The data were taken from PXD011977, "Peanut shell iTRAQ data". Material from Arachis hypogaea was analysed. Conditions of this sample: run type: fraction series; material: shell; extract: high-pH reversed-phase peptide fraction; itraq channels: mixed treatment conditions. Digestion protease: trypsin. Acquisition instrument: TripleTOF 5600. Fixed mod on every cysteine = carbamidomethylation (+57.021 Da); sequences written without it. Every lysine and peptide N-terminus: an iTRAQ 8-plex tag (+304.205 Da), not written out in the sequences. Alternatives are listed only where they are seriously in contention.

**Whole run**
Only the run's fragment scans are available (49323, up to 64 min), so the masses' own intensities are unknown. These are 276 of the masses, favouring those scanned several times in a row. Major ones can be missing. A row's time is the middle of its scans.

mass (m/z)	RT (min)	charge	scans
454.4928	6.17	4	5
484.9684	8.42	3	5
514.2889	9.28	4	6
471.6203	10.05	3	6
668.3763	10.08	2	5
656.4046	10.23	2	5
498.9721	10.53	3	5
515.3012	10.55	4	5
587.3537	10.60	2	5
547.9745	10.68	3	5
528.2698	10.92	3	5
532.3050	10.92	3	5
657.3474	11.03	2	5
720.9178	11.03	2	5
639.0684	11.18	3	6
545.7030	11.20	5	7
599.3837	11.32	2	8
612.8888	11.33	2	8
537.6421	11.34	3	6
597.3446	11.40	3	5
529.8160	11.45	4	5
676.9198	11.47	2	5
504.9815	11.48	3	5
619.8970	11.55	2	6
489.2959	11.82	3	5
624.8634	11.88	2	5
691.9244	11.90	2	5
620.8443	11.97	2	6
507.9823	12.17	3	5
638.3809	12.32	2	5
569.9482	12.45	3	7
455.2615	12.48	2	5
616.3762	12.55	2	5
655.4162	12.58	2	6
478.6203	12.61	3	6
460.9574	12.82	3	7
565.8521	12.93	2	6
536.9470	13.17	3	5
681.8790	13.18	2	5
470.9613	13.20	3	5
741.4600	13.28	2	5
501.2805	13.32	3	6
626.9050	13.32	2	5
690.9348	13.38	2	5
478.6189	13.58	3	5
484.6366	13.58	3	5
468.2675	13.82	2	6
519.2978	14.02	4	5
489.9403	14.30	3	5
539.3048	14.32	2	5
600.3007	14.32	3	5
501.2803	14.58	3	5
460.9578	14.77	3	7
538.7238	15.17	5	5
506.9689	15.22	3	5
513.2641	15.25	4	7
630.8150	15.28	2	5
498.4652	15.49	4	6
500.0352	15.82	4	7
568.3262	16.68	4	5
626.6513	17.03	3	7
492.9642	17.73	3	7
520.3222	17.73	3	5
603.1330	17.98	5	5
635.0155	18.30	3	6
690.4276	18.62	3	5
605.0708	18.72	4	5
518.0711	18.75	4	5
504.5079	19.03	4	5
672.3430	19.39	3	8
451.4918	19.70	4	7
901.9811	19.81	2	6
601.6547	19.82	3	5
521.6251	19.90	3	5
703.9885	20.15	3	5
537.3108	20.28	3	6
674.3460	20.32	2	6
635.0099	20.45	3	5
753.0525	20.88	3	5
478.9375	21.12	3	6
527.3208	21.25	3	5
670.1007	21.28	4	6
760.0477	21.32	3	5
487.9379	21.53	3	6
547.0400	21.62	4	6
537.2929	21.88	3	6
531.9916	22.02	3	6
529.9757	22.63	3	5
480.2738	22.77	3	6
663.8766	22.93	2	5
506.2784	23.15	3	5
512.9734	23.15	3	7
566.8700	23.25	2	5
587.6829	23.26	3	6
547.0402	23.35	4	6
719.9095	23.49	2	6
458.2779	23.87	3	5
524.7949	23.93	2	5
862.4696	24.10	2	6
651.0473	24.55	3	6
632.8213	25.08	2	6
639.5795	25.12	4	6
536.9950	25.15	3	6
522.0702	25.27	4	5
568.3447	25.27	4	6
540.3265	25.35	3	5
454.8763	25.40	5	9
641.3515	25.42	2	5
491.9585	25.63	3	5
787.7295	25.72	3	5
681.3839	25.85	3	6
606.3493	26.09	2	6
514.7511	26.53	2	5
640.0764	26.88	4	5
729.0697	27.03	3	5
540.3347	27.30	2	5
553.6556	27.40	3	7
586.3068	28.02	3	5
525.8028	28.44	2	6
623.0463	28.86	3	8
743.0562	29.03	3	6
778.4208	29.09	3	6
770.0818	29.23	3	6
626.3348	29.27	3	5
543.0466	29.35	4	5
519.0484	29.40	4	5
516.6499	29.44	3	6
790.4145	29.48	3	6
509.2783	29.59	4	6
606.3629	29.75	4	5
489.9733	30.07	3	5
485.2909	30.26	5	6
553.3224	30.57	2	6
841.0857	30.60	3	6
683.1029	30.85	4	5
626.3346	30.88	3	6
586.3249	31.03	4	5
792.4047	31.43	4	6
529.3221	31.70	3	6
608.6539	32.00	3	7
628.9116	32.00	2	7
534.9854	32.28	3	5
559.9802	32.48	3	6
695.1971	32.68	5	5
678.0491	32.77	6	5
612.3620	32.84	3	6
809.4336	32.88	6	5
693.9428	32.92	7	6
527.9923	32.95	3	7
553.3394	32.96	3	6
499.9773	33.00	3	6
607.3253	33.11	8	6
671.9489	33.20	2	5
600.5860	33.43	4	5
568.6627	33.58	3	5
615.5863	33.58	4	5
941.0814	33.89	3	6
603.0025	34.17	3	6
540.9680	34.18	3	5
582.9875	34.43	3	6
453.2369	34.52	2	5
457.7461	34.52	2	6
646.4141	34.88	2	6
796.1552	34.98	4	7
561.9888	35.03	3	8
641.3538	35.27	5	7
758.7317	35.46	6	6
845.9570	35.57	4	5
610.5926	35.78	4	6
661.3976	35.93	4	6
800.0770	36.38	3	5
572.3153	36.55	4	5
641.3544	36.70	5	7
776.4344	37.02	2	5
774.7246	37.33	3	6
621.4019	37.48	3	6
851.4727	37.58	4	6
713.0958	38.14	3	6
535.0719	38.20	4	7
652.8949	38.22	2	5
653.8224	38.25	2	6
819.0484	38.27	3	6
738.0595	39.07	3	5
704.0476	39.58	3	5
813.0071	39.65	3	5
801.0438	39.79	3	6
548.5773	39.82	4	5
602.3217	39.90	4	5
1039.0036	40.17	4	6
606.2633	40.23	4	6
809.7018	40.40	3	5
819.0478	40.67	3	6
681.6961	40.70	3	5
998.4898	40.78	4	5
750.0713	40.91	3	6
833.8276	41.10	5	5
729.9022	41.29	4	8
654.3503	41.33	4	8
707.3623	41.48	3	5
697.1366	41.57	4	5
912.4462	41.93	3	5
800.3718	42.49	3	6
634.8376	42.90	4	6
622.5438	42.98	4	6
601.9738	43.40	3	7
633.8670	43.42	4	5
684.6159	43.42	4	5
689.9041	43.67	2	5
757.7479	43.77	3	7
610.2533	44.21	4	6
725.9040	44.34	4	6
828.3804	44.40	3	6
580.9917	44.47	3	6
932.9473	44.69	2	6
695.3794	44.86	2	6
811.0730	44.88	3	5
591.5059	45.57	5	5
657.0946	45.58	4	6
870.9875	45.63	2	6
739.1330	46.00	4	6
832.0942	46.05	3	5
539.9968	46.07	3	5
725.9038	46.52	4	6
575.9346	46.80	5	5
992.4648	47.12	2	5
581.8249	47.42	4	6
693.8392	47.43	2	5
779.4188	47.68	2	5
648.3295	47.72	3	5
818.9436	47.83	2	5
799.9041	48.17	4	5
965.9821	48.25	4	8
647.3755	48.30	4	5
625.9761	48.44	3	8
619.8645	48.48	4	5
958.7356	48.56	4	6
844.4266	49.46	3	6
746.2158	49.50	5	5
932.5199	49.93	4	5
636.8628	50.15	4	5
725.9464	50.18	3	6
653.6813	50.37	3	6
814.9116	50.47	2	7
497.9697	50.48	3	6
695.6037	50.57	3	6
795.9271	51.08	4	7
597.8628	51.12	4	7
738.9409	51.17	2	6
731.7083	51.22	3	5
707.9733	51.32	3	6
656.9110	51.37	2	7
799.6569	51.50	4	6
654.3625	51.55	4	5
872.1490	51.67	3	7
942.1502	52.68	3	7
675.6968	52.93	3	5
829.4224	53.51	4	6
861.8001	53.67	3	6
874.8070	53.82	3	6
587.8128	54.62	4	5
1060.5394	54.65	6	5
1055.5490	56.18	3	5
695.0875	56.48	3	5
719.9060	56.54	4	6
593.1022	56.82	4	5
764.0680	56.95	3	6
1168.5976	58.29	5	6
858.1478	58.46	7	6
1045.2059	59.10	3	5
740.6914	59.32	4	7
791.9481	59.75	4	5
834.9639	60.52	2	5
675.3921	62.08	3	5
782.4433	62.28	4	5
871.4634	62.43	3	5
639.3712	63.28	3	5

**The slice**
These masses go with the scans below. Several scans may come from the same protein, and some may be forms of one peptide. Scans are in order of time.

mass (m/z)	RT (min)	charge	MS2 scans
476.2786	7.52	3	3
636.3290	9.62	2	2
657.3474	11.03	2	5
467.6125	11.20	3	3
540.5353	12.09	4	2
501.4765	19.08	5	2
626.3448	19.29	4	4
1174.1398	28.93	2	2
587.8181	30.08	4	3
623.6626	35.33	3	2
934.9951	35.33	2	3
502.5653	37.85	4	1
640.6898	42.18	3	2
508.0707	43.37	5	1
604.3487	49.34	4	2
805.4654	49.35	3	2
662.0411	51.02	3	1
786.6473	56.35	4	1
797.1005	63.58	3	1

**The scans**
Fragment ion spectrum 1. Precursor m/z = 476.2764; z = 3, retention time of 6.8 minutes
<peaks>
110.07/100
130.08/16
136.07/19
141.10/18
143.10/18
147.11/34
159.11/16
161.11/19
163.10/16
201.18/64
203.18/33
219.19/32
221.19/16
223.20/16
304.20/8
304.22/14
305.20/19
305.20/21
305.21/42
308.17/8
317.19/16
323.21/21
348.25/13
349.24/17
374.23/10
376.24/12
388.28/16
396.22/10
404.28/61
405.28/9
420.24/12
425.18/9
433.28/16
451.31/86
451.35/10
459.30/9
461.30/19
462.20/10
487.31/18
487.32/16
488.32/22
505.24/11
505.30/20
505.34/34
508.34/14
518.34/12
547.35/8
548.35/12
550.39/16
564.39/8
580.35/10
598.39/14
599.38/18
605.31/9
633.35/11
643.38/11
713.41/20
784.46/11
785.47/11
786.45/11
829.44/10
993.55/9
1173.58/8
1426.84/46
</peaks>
Peaks accounted for: none
Peptide call: unknown

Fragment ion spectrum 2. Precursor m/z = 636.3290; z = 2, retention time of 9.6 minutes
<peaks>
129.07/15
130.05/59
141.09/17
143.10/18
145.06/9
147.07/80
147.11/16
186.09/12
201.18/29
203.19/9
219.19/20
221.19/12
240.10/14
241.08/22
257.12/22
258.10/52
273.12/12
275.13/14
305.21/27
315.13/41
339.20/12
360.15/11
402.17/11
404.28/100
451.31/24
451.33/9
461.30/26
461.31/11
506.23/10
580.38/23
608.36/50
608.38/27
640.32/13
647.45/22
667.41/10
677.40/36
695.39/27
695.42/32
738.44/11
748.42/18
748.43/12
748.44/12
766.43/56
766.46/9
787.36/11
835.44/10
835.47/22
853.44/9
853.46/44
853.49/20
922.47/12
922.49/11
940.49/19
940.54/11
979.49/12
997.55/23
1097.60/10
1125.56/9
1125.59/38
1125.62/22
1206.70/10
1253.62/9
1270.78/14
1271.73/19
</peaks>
Peaks accounted for: 147.07 is y1 | 275.13 is y2 | 404.28 is b1 | 461.30 is b2 | 608.36 is b3 | 766.43 is b5 | 853.46 is b6 | 940.49 is b7 | 1125.56 is b9 | 129.07 is y1-H2O | 130.05 is y1-NH3 | 258.10 is y2-NH3 | 315.13 is y3-NH3 | 748.43 is b5-H2O | 738.44 is a5 | 145.06 is internal SG | 186.09 is internal GQ | 273.12 is internal SGQ | 305.21 is intact tag
Peptide call: VGFSASSGQQ, probability 99%

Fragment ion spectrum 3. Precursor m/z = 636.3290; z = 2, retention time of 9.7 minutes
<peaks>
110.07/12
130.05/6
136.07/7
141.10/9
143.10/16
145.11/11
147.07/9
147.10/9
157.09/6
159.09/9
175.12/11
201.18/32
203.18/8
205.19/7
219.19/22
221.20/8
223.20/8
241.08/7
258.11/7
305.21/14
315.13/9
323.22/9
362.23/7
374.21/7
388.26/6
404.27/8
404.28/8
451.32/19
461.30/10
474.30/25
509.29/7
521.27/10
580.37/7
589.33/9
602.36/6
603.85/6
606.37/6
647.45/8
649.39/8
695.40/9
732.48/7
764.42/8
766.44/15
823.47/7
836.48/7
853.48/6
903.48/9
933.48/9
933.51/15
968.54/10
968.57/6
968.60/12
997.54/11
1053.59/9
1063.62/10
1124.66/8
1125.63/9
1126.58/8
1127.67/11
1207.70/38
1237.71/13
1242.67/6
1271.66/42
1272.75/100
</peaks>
Same precursor as scan 2 and at about the same time. Recurring here: that scan's b1, b2, b5, b6 and y1.
Peaks accounted for: 147.07 is y1 | 404.28 is b1 | 461.30 is b2 | 695.40 is b4 | 766.44 is b5 | 853.48 is b6 | 997.54 is b8 | 130.05 is y1-NH3 | 258.11 is y2-NH3 | 315.13 is y3-NH3 | 580.37 is a3 | 1271.66 is p
Peptide call: VGFSASSGQQ, probability 90%

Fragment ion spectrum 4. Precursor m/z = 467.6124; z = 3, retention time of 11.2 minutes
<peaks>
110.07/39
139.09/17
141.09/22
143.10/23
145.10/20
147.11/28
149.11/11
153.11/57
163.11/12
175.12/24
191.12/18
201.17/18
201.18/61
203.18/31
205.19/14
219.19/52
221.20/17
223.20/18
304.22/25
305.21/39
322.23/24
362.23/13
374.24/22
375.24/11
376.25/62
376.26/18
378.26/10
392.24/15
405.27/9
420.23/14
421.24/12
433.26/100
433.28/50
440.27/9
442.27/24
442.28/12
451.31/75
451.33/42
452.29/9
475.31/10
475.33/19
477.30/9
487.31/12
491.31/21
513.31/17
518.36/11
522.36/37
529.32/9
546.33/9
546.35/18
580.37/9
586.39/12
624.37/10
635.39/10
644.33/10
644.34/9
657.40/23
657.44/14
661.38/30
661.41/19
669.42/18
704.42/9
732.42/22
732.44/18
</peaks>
Peaks accounted for: 451.31 is y1 | 522.36 is y2 | 669.42 is y3 | 433.26 is b1 | 546.35 is b2 | 661.38 is b3 | 732.42 is b4 | 529.32 is b2-NH3 | 405.27 is a1 | 518.36 is a2 | 704.42 is a4 | 305.21 is intact tag
Peptide call: QIN[Deamidated]AFAK, probability 98%

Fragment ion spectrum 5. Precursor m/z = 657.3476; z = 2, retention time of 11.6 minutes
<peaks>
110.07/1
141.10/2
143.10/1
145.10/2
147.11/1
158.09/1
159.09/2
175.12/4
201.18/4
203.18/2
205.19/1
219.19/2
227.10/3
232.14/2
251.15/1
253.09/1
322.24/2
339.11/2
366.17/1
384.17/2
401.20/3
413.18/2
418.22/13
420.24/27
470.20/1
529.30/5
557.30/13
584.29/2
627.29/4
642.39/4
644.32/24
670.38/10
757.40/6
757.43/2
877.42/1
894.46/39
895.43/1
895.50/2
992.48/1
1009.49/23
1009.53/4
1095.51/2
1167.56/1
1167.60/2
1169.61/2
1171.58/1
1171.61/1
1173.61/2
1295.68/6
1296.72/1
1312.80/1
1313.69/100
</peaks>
Peaks accounted for: 175.12 is y1 | 232.14 is y2 | 418.22 is y3 | 644.32 is y5 | 757.40 is y6 | 894.46 is y7 | 420.24 is b1 | 557.30 is b2 | 670.38 is b3 | 158.09 is y1-NH3 | 401.20 is y3-NH3 | 627.29 is y5-NH3 | 877.42 is y7-NH3 | 529.30 is a2 | 642.39 is a3 | 1313.69 is p | 227.10 is internal PE | 251.15 is internal HL | 413.18 is internal PEW | 470.20 is internal PEWG | 110.07 is imm. H | 159.09 is imm. W
Peptide call: DHLPEWGR, probability 99%

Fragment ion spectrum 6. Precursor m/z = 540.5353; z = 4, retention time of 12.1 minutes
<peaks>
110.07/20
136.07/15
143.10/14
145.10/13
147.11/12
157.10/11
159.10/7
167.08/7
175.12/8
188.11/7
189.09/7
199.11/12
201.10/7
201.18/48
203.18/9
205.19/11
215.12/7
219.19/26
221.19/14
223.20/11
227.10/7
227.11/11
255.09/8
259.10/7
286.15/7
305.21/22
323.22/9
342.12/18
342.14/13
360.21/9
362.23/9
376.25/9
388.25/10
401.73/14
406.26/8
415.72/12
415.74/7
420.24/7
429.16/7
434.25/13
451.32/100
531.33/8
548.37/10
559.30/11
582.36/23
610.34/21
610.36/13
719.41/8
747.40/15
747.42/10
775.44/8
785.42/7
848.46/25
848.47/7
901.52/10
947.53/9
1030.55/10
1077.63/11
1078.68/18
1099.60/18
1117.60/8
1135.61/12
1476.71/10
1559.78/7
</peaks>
Peaks accounted for: 451.32 is y1 | 582.36 is y2 | 406.26 is b1 | 747.40 is b4 | 848.46 is b5 | 947.53 is b6 | 1135.61 is b8 | 1476.71 is b11 | 1117.60 is b8-H2O | 559.30 is b8-H2O++ | 1559.78 is b12-H2O | 429.16 is internal SPED | 110.07 is imm. H | 305.21 is intact tag
Peptide call: TFGHTVTSPEDTMK, probability 99%

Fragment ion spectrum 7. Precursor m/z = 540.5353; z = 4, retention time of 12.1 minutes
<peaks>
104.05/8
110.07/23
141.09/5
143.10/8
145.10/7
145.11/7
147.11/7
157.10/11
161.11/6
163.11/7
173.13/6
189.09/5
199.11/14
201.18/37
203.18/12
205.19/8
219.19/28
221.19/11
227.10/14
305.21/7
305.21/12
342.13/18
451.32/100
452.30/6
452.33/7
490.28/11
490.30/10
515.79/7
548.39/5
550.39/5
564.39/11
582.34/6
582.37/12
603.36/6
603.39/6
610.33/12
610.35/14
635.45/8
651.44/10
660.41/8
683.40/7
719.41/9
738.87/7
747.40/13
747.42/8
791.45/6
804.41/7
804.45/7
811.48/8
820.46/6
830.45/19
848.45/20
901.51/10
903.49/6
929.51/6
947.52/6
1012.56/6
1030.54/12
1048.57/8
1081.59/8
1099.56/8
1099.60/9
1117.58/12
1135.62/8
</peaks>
Same precursor as scan 6 and at about the same time. The peaks in common include scan 6's b4, b5, b6, b8, y1 and y2.
Peaks accounted for: 451.32 is y1 | 582.37 is y2 | 683.40 is y3 | 610.35 is b3 | 747.40 is b4 | 848.45 is b5 | 947.52 is b6 | 1048.57 is b7 | 1135.62 is b8 | 738.87 is b11++ | 830.45 is b5-H2O | 929.51 is b6-H2O | 515.79 is b7-H2O++ | 1117.58 is b8-H2O | 820.46 is a5 | 342.13 is internal PED | 104.05 is imm. M | 110.07 is imm. H | 305.21 is intact tag
Peptide call: TFGHTVTSPEDTMK, probability 99%

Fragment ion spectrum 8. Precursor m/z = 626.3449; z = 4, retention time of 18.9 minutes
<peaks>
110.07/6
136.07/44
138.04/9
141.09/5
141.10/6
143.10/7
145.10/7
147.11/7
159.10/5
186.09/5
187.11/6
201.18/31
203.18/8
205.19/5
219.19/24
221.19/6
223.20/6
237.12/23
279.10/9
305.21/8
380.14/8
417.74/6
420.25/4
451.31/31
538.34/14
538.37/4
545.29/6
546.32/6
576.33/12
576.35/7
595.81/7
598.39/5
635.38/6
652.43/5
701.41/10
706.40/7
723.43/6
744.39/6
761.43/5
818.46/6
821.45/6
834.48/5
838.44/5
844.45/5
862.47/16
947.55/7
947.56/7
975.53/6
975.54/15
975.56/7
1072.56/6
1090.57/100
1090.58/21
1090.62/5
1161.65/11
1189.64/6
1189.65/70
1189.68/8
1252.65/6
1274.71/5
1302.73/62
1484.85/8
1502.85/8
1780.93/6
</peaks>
Peaks accounted for: 451.31 is y1 | 538.34 is y2 | 723.43 is y4 | 838.44 is y5 | 576.33 is b2 | 761.43 is b4 | 862.47 is b5 | 975.54 is b6 | 545.29 is b7++ | 706.40 is y4-NH3 | 744.39 is b4-NH3 | 844.45 is b5-H2O | 1072.56 is b7-NH3 | 1484.85 is b11-NH3 | 947.55 is a6 | 380.14 is internal TYD | 136.07 is imm. Y | 305.21 is intact tag
Peptide call: RDGQTLNVLVTYDANSK, probability 99%

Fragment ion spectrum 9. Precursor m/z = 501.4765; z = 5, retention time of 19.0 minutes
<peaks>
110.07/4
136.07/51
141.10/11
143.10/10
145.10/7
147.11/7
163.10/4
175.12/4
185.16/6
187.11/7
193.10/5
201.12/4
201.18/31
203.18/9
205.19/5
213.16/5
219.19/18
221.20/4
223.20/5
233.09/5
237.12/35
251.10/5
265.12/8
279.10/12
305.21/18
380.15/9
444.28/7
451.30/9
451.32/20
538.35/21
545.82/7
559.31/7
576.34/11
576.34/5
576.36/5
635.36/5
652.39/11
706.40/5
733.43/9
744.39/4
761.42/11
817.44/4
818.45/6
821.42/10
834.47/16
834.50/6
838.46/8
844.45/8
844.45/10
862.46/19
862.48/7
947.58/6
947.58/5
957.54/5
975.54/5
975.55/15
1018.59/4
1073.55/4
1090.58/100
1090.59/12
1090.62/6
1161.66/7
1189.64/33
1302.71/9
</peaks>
Peaks accounted for: 451.32 is y1 | 538.35 is y2 | 652.39 is y3 | 838.46 is y5 | 576.34 is b2 | 761.42 is b4 | 862.46 is b5 | 975.55 is b6 | 1090.58 is b7 | 1189.64 is b8 | 1302.71 is b9 | 635.36 is y3-NH3 | 706.40 is y4-NH3 | 821.42 is y5-NH3 | 559.31 is b2-NH3 | 744.39 is b4-NH3 | 844.45 is b5-H2O | 957.54 is b6-H2O | 1073.55 is b7-NH3 | 733.43 is a4 | 834.47 is a5 | 185.16 is internal VL-CO | 201.12 is internal VT | 213.16 is internal VL | 237.12 is internal TY-CO | 251.10 is internal YD-CO | 265.12 is internal TY | 279.10 is internal YD | 136.07 is imm. Y
Peptide call: RN[Deamidated]GQTLN[Deamidated]VLVTYDANSK, probability 95%

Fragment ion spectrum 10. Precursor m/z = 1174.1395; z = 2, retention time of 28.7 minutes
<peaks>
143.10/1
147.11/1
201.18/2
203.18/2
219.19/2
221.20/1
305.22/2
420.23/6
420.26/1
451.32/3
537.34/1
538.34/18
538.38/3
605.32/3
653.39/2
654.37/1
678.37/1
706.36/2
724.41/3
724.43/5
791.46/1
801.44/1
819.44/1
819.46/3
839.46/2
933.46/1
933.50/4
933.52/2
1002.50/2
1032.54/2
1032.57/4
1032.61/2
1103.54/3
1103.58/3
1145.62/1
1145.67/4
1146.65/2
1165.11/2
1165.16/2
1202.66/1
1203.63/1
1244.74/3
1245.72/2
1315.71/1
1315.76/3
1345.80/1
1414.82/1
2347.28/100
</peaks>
Against scan 9, the neutral mass is about 156.08 Da lighter. Shared peaks include scan 9's y1 and y2. Shifted by that mass: that scan's b6 to 819.46 (b5 here).
Peaks accounted for: 451.32 is y1 | 538.34 is y2 | 653.39 is y3 | 724.41 is y4 | 1002.50 is y6 | 1103.54 is y7 | 1315.71 is y9 | 420.23 is b1 | 605.32 is b3 | 706.36 is b4 | 819.46 is b5 | 933.50 is b6 | 1032.57 is b7 | 1145.62 is b8 | 1244.74 is b9 | 801.44 is b5-H2O | 678.37 is a4 | 791.46 is a5 | 1165.11 is p-H2O++ | 2347.28 is p
Peptide call: N[Deamidated]GQTLNVLVTYDAN[Deamidated]SK, probability 99%

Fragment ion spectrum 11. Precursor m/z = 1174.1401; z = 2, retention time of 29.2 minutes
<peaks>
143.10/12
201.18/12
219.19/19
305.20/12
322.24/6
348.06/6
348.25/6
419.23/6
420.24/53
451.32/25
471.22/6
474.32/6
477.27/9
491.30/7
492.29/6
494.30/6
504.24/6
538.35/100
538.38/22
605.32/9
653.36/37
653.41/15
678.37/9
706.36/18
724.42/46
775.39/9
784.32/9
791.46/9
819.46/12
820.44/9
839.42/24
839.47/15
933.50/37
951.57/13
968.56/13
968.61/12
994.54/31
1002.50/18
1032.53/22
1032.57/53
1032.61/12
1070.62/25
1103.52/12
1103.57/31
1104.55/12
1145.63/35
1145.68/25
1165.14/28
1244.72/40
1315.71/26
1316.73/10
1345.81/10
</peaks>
The same precursor as scan 10. The peaks in common include scan 10's b7, b8, b9, y1, y2, y4, y6 and y9.
Peaks accounted for: 451.32 is y1 | 538.35 is y2 | 724.42 is y4 | 839.42 is y5 | 1002.50 is y6 | 1103.57 is y7 | 1315.71 is y9 | 420.24 is b1 | 477.27 is b2 | 605.32 is b3 | 706.36 is b4 | 819.46 is b5 | 933.50 is b6 | 1032.57 is b7 | 1145.63 is b8 | 1244.72 is b9 | 678.37 is a4 | 1165.14 is p-H2O++
Peptide call: N[Deamidated]GQTLNVLVTYDAN[Deamidated]SK, probability 99%

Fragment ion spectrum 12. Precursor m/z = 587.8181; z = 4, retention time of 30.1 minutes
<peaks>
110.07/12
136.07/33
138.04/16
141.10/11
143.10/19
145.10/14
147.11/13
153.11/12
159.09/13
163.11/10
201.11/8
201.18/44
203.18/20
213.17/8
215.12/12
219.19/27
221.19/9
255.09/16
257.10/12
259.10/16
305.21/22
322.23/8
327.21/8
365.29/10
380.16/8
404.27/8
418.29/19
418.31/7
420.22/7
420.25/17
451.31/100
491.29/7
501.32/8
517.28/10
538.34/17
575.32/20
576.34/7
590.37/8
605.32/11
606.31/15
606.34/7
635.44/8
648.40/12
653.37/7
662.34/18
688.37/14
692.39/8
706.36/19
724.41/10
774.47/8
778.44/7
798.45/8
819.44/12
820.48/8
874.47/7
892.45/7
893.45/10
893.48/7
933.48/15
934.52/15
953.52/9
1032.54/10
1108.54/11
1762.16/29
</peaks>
Peaks accounted for: 451.31 is y1 | 538.34 is y2 | 653.37 is y3 | 724.41 is y4 | 420.22 is y5++ | 420.25 is b1 | 605.32 is b3 | 706.36 is b4 | 819.44 is b5 | 933.48 is b6 | 1032.54 is b7 | 136.07 is imm. Y | 606.31 is b3 isotope
Peptide call: DGQTLNVLVTYDAN[Deamidated]SK via the M+1 peak, probability 80%

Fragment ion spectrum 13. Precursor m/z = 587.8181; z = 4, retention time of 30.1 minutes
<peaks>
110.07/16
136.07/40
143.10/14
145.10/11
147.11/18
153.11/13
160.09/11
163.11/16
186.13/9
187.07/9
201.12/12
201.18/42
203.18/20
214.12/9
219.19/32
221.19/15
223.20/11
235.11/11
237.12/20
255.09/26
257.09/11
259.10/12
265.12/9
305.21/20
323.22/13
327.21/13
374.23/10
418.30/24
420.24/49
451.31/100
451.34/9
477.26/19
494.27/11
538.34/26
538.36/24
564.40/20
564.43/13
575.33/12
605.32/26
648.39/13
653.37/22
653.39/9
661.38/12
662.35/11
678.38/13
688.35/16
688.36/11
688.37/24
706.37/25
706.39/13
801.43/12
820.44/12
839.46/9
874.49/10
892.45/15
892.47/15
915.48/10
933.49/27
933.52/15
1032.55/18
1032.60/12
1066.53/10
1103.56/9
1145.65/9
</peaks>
Peaks accounted for: 451.31 is y1 | 538.34 is y2 | 653.37 is y3 | 1103.56 is y7 | 420.24 is b1 | 477.26 is b2 | 605.32 is b3 | 706.37 is b4 | 933.49 is b6 | 1032.55 is b7 | 1145.65 is b8 | 706.39 is y4-H2O | 688.36 is b4-H2O | 801.43 is b5-H2O | 915.48 is b6-H2O | 136.07 is imm. Y | 305.21 is intact tag
Peptide call: DGQTLNVLVTYDAN[Deamidated]SK via the M+1 peak, probability 85%

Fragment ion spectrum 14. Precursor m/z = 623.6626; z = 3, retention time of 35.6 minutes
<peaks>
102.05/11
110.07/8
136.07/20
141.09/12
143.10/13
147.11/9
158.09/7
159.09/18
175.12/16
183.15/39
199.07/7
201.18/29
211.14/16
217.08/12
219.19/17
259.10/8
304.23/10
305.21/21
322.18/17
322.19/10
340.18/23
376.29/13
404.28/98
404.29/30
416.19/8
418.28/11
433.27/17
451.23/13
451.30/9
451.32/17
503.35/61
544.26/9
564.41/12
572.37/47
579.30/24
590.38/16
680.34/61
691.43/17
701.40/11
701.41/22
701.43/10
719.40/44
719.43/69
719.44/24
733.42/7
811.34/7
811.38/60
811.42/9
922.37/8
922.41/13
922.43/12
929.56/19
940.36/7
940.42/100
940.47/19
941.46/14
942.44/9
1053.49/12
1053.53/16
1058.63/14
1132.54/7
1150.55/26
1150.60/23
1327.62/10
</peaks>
Peaks accounted for: 175.12 is y1 | 322.19 is y2 | 451.23 is y3 | 579.30 is y4 | 680.34 is y5 | 811.38 is y6 | 940.42 is y7 | 1053.49 is y8 | 1150.55 is y9 | 404.28 is b1 | 503.35 is b2 | 590.38 is b3 | 719.43 is b4 | 929.56 is b6 | 158.09 is y1-NH3 | 922.41 is y7-H2O | 1132.54 is y9-H2O | 572.37 is b3-H2O | 701.41 is b4-H2O | 376.29 is a1 | 691.43 is a4 | 183.15 is internal PI-CO | 211.14 is internal PI | 102.05 is imm. E
Peptide call: VVSEPIEMTQEFR, probability 99%

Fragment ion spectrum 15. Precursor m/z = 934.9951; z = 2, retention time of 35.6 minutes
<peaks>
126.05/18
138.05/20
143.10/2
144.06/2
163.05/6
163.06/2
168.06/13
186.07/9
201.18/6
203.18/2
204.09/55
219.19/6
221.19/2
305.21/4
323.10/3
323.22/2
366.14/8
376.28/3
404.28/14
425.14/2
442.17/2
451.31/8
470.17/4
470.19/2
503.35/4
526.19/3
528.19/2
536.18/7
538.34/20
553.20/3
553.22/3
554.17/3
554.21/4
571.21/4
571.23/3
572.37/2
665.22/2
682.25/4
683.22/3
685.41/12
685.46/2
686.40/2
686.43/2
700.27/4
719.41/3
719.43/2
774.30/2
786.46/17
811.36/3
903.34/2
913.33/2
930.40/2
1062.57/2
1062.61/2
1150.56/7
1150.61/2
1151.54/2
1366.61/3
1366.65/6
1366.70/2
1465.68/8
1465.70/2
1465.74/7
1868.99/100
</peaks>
The same neutral mass as scan 14, at another charge and at about the same time. Shared peaks include scan 14's b1, b2, b4 and y9.
Peaks accounted for: 1150.56 is y9 | 1366.61 is y11 | 1465.70 is y12 | 404.28 is b1 | 503.35 is b2 | 719.43 is b4 | 572.37 is b3-H2O | 376.28 is a1
Peptide call: VVSEPIEMTQEFR, probability 90%

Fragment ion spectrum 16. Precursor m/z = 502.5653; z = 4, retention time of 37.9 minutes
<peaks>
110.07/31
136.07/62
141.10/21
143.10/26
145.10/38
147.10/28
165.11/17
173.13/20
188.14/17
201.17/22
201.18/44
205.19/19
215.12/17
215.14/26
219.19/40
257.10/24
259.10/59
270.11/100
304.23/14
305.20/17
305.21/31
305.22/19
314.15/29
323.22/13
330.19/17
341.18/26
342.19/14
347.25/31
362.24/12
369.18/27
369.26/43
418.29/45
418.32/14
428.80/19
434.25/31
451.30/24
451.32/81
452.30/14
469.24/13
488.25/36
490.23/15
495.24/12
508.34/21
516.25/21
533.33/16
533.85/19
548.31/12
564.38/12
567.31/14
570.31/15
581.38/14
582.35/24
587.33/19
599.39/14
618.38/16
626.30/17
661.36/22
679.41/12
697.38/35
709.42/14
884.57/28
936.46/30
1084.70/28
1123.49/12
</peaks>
Peaks accounted for: 451.32 is y1 | 582.35 is y2 | 697.38 is y3 | 369.26 is b1++ | 884.57 is b2 | 1084.70 is b4 | 599.39 is b5++ | 533.85 is b4-H2O++
Peptide call: KFISLLDMK, probability 99%

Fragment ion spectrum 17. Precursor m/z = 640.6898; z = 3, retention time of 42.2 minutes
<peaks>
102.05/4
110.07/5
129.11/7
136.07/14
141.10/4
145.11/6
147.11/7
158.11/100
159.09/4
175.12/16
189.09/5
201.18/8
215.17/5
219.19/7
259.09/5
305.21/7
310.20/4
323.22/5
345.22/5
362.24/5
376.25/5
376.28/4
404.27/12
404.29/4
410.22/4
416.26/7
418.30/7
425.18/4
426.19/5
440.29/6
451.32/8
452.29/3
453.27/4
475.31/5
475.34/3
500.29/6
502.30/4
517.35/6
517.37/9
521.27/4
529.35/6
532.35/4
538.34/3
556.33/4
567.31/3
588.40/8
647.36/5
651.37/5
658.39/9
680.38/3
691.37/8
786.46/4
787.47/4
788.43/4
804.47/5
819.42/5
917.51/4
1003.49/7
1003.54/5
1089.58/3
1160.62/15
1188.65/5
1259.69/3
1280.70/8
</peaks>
Peaks accounted for: 175.12 is y1 | 345.22 is y3 | 416.26 is y4 | 529.35 is y5 | 658.39 is y6 | 1003.49 is y9 | 404.27 is b1 | 517.37 is b2 | 588.40 is b3 | 804.47 is b5 | 786.46 is b5-H2O | 305.21 is intact tag
Peptide call: VIAESLSEEEIAGLR, probability 99%

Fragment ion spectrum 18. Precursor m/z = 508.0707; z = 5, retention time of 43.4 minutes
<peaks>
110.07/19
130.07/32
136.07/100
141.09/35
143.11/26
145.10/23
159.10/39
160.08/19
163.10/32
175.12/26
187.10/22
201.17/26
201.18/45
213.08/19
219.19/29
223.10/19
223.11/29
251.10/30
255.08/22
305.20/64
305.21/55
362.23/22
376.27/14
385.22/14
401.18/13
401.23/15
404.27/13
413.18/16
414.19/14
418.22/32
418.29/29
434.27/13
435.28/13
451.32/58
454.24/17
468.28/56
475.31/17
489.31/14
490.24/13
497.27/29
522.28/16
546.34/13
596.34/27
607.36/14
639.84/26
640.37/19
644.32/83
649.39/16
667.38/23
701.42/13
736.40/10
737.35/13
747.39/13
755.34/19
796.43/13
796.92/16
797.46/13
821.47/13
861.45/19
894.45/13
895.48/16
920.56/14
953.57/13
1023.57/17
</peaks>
Against scan 5, the neutral mass is about 1222.64 Da heavier. The peaks in common include that scan's y1, y3, y5 and y7.
Peaks accounted for: 175.12 is y1 | 418.22 is y3 | 644.32 is y5 | 894.45 is y7 | 639.84 is y10++ | 796.43 is y13++ | 468.28 is b1 | 596.34 is b2 | 385.22 is internal DLR | 522.28 is internal LRDH | 110.07 is imm. H | 136.07 is imm. Y
Peptide call: YQVSYVVDLRDHLPEWGR, probability 90%

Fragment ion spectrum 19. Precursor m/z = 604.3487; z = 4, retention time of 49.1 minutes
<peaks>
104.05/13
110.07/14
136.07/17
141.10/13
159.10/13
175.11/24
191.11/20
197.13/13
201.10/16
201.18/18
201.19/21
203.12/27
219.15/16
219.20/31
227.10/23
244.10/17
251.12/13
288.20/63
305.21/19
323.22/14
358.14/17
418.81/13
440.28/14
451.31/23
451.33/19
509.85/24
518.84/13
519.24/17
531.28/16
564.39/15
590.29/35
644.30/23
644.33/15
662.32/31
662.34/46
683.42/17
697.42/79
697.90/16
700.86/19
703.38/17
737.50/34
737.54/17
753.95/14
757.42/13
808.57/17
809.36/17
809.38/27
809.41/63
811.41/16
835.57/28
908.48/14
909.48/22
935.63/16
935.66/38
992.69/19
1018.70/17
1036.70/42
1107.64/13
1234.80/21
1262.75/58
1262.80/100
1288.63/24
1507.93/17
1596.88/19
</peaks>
Peaks accounted for: 288.20 is y2 | 662.32 is y5 | 809.41 is y6 | 935.66 is b3 | 1036.70 is b4 | 1262.80 is b6 | 697.42 is b7++ | 753.95 is b8++ | 1018.70 is b4-H2O | 509.85 is b4-H2O++ | 808.57 is a2 | 1234.80 is a6 | 358.14 is internal PEM | 104.05 is imm. M | 305.21 is intact tag
Peptide call: KVVTPEMLVFMQDLR, probability 99%

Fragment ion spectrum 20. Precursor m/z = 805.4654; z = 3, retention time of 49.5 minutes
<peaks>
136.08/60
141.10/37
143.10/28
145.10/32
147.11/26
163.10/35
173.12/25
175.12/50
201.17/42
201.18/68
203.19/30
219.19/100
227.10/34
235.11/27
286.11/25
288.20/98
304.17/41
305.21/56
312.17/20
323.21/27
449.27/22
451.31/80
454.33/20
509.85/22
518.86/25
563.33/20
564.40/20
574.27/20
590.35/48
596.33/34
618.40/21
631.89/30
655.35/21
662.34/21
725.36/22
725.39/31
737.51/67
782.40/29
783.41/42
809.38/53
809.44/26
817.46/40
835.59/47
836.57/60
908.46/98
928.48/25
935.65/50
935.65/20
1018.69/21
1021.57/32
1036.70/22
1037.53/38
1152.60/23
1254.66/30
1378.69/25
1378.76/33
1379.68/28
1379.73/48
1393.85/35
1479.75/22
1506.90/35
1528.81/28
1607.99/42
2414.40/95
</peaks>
Same neutral mass as scan 19, at another charge and at about the same time. Shared peaks include scan 19's b3, b4 and y2.
Peaks accounted for: 175.12 is y1 | 288.20 is y2 | 662.34 is y5 | 809.38 is y6 | 908.46 is y7 | 1021.57 is y8 | 1152.60 is y9 | 1378.69 is y11 | 1479.75 is y12 | 737.51 is b1 | 836.57 is b2 | 935.65 is b3 | 1036.70 is b4 | 518.86 is b4++ | 631.89 is b6++ | 1393.85 is b7 | 1506.90 is b8 | 1018.69 is b4-H2O | 509.85 is b4-H2O++ | 2414.40 is p
Peptide call: KVVTPEMLVFMQDLR, probability 99%

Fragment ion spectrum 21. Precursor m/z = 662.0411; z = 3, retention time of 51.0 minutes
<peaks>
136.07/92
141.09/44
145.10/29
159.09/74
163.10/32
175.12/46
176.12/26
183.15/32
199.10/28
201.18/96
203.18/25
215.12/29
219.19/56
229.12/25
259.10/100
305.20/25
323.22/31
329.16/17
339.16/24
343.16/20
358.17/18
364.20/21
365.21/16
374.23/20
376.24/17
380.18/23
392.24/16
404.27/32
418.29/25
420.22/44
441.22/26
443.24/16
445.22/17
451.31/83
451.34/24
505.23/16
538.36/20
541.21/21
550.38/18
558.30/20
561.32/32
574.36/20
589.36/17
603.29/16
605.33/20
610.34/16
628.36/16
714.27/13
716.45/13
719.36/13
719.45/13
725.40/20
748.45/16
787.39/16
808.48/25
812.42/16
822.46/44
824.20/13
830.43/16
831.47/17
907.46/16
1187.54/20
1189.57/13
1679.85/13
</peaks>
Peaks accounted for: none
Peptide call: no peptide assigned

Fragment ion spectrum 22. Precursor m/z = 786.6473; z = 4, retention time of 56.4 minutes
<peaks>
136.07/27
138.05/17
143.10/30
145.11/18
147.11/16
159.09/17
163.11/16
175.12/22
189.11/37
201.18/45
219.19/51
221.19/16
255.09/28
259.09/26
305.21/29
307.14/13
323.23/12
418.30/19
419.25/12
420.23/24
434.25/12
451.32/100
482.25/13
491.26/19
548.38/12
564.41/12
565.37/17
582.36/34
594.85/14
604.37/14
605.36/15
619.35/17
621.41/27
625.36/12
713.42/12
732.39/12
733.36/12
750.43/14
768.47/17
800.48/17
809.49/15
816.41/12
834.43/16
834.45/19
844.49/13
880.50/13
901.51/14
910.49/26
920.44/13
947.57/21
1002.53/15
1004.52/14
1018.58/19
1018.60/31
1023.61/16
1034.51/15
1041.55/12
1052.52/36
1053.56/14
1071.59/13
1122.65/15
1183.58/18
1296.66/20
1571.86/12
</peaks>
Peaks accounted for: 451.32 is y1 | 582.36 is y2 | 809.49 is y4 | 1041.55 is y6 | 420.23 is b1 | 834.43 is b5 | 1052.52 is b7 | 1183.58 is b8 | 1296.66 is b9 | 816.41 is b5-H2O | 1034.51 is b7-H2O | 305.21 is intact tag
Peptide call: DAQNTFAMLTTFNEVDMTNLMK, probability 90%

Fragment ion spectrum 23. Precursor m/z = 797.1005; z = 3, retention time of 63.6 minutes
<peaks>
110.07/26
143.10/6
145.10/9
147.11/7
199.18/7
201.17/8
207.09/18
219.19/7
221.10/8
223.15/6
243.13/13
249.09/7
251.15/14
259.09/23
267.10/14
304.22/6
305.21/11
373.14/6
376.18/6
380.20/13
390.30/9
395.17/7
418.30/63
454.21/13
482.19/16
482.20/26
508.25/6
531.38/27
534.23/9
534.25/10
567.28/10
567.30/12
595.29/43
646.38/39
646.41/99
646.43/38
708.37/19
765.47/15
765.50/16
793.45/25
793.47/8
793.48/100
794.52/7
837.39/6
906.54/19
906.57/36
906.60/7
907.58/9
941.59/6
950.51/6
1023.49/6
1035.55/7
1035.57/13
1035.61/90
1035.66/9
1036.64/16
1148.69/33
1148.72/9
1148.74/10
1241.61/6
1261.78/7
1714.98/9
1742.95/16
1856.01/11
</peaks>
Peaks accounted for: 207.09 is y2 | 534.23 is y5 | 1241.61 is y11 | 418.30 is b1 | 531.38 is b2 | 646.41 is b3 | 793.48 is b4 | 906.57 is b5 | 1035.61 is b6 | 1148.69 is b7 | 1261.78 is b8 | 1742.95 is b12 | 1856.01 is b13 | 1023.49 is y9-H2O | 390.30 is a1 | 223.15 is internal HL-CO | 251.15 is internal HL | 376.18 is internal IDF | 395.17 is internal QEH | 110.07 is imm. H
Peptide call: LIDFIELISQEHLPTETS, probability 99%

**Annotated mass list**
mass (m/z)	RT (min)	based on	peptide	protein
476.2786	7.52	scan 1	not assigned	-
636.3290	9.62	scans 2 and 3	VGFSASSGQQ	Legume lectin domain-containing protein (A0A445BCR7)
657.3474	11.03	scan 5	DHLPEWGR	Legume lectin domain-containing protein (A0A445BCR7)
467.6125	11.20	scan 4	QIN[Deamidated]AFAK	a variant or close relative of dihydrolipoyllysine-residue succinyltransferase (A0A444ZCQ1)
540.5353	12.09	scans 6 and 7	TFGHTVTSPEDTMK	Phosphomannomutase (A0A445A504)
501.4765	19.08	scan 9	RN[Deamidated]GQTLN[Deamidated]VLVTYDANSK	a variant or close relative of Legume lectin domain-containing protein (A0A445BCR7)
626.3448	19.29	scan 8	RDGQTLNVLVTYDANSK	Legume lectin domain-containing protein (A0A445BCR7)
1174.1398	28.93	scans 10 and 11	N[Deamidated]GQTLNVLVTYDAN[Deamidated]SK	a variant or close relative of Legume lectin domain-containing protein (A0A445BCR7)
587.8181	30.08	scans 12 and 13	DGQTLNVLVTYDAN[Deamidated]SK via the M+1 peak	Legume lectin domain-containing protein (A0A445BCR7)
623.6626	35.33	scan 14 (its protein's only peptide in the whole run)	VVSEPIEMTQEFR	nad9 (rests on one peptide)
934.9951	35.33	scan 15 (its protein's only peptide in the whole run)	VVSEPIEMTQEFR	nad9 (rests on one peptide)
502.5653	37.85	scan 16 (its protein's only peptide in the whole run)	KFISLLDMK	Selenoprotein H (A0A445CVW9) (rests on one peptide)
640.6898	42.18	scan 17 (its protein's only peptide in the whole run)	VIAESLSEEEIAGLR	non-specific serine/threonine protein kinase (A0A445DL71) (rests on one peptide)
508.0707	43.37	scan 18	YQVSYVVDLRDHLPEWGR	Legume lectin domain-containing protein (A0A445BCR7)
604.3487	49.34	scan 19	KVVTPEMLVFMQDLR	Phosphomannomutase (A0A445A504)
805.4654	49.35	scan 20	KVVTPEMLVFMQDLR	Phosphomannomutase (A0A445A504)
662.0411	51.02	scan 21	not assigned	-
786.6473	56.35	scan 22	DAQNTFAMLTTFNEVDMTNLMK	dihydrolipoyllysine-residue succinyltransferase (A0A444ZCQ1)
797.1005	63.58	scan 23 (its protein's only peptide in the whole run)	LIDFIELISQEHLPTETS	Glycosyltransferase (A0A444WVV9) (rests on one peptide)

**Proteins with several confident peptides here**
- Scans 2, 3, 5, 8, 9, 10, 11, 13 and 18: 7 peptides of Legume lectin domain-containing protein (Ahy_A09g041438, A0A445BCR7) or of its close relatives. Scan 12 may belong here too.
- Scans 4 and 22: 2 peptides of dihydrolipoyllysine-residue succinyltransferase (Ahy_B04g069471, A0A444ZCQ1) or of its close relatives.
- Scans 6, 7, 19 and 20: 2 peptides of Phosphomannomutase (Ahy_B03g066808, A0A445A504). These scans cover residues 23-37 and 225-238 of its 247 residues.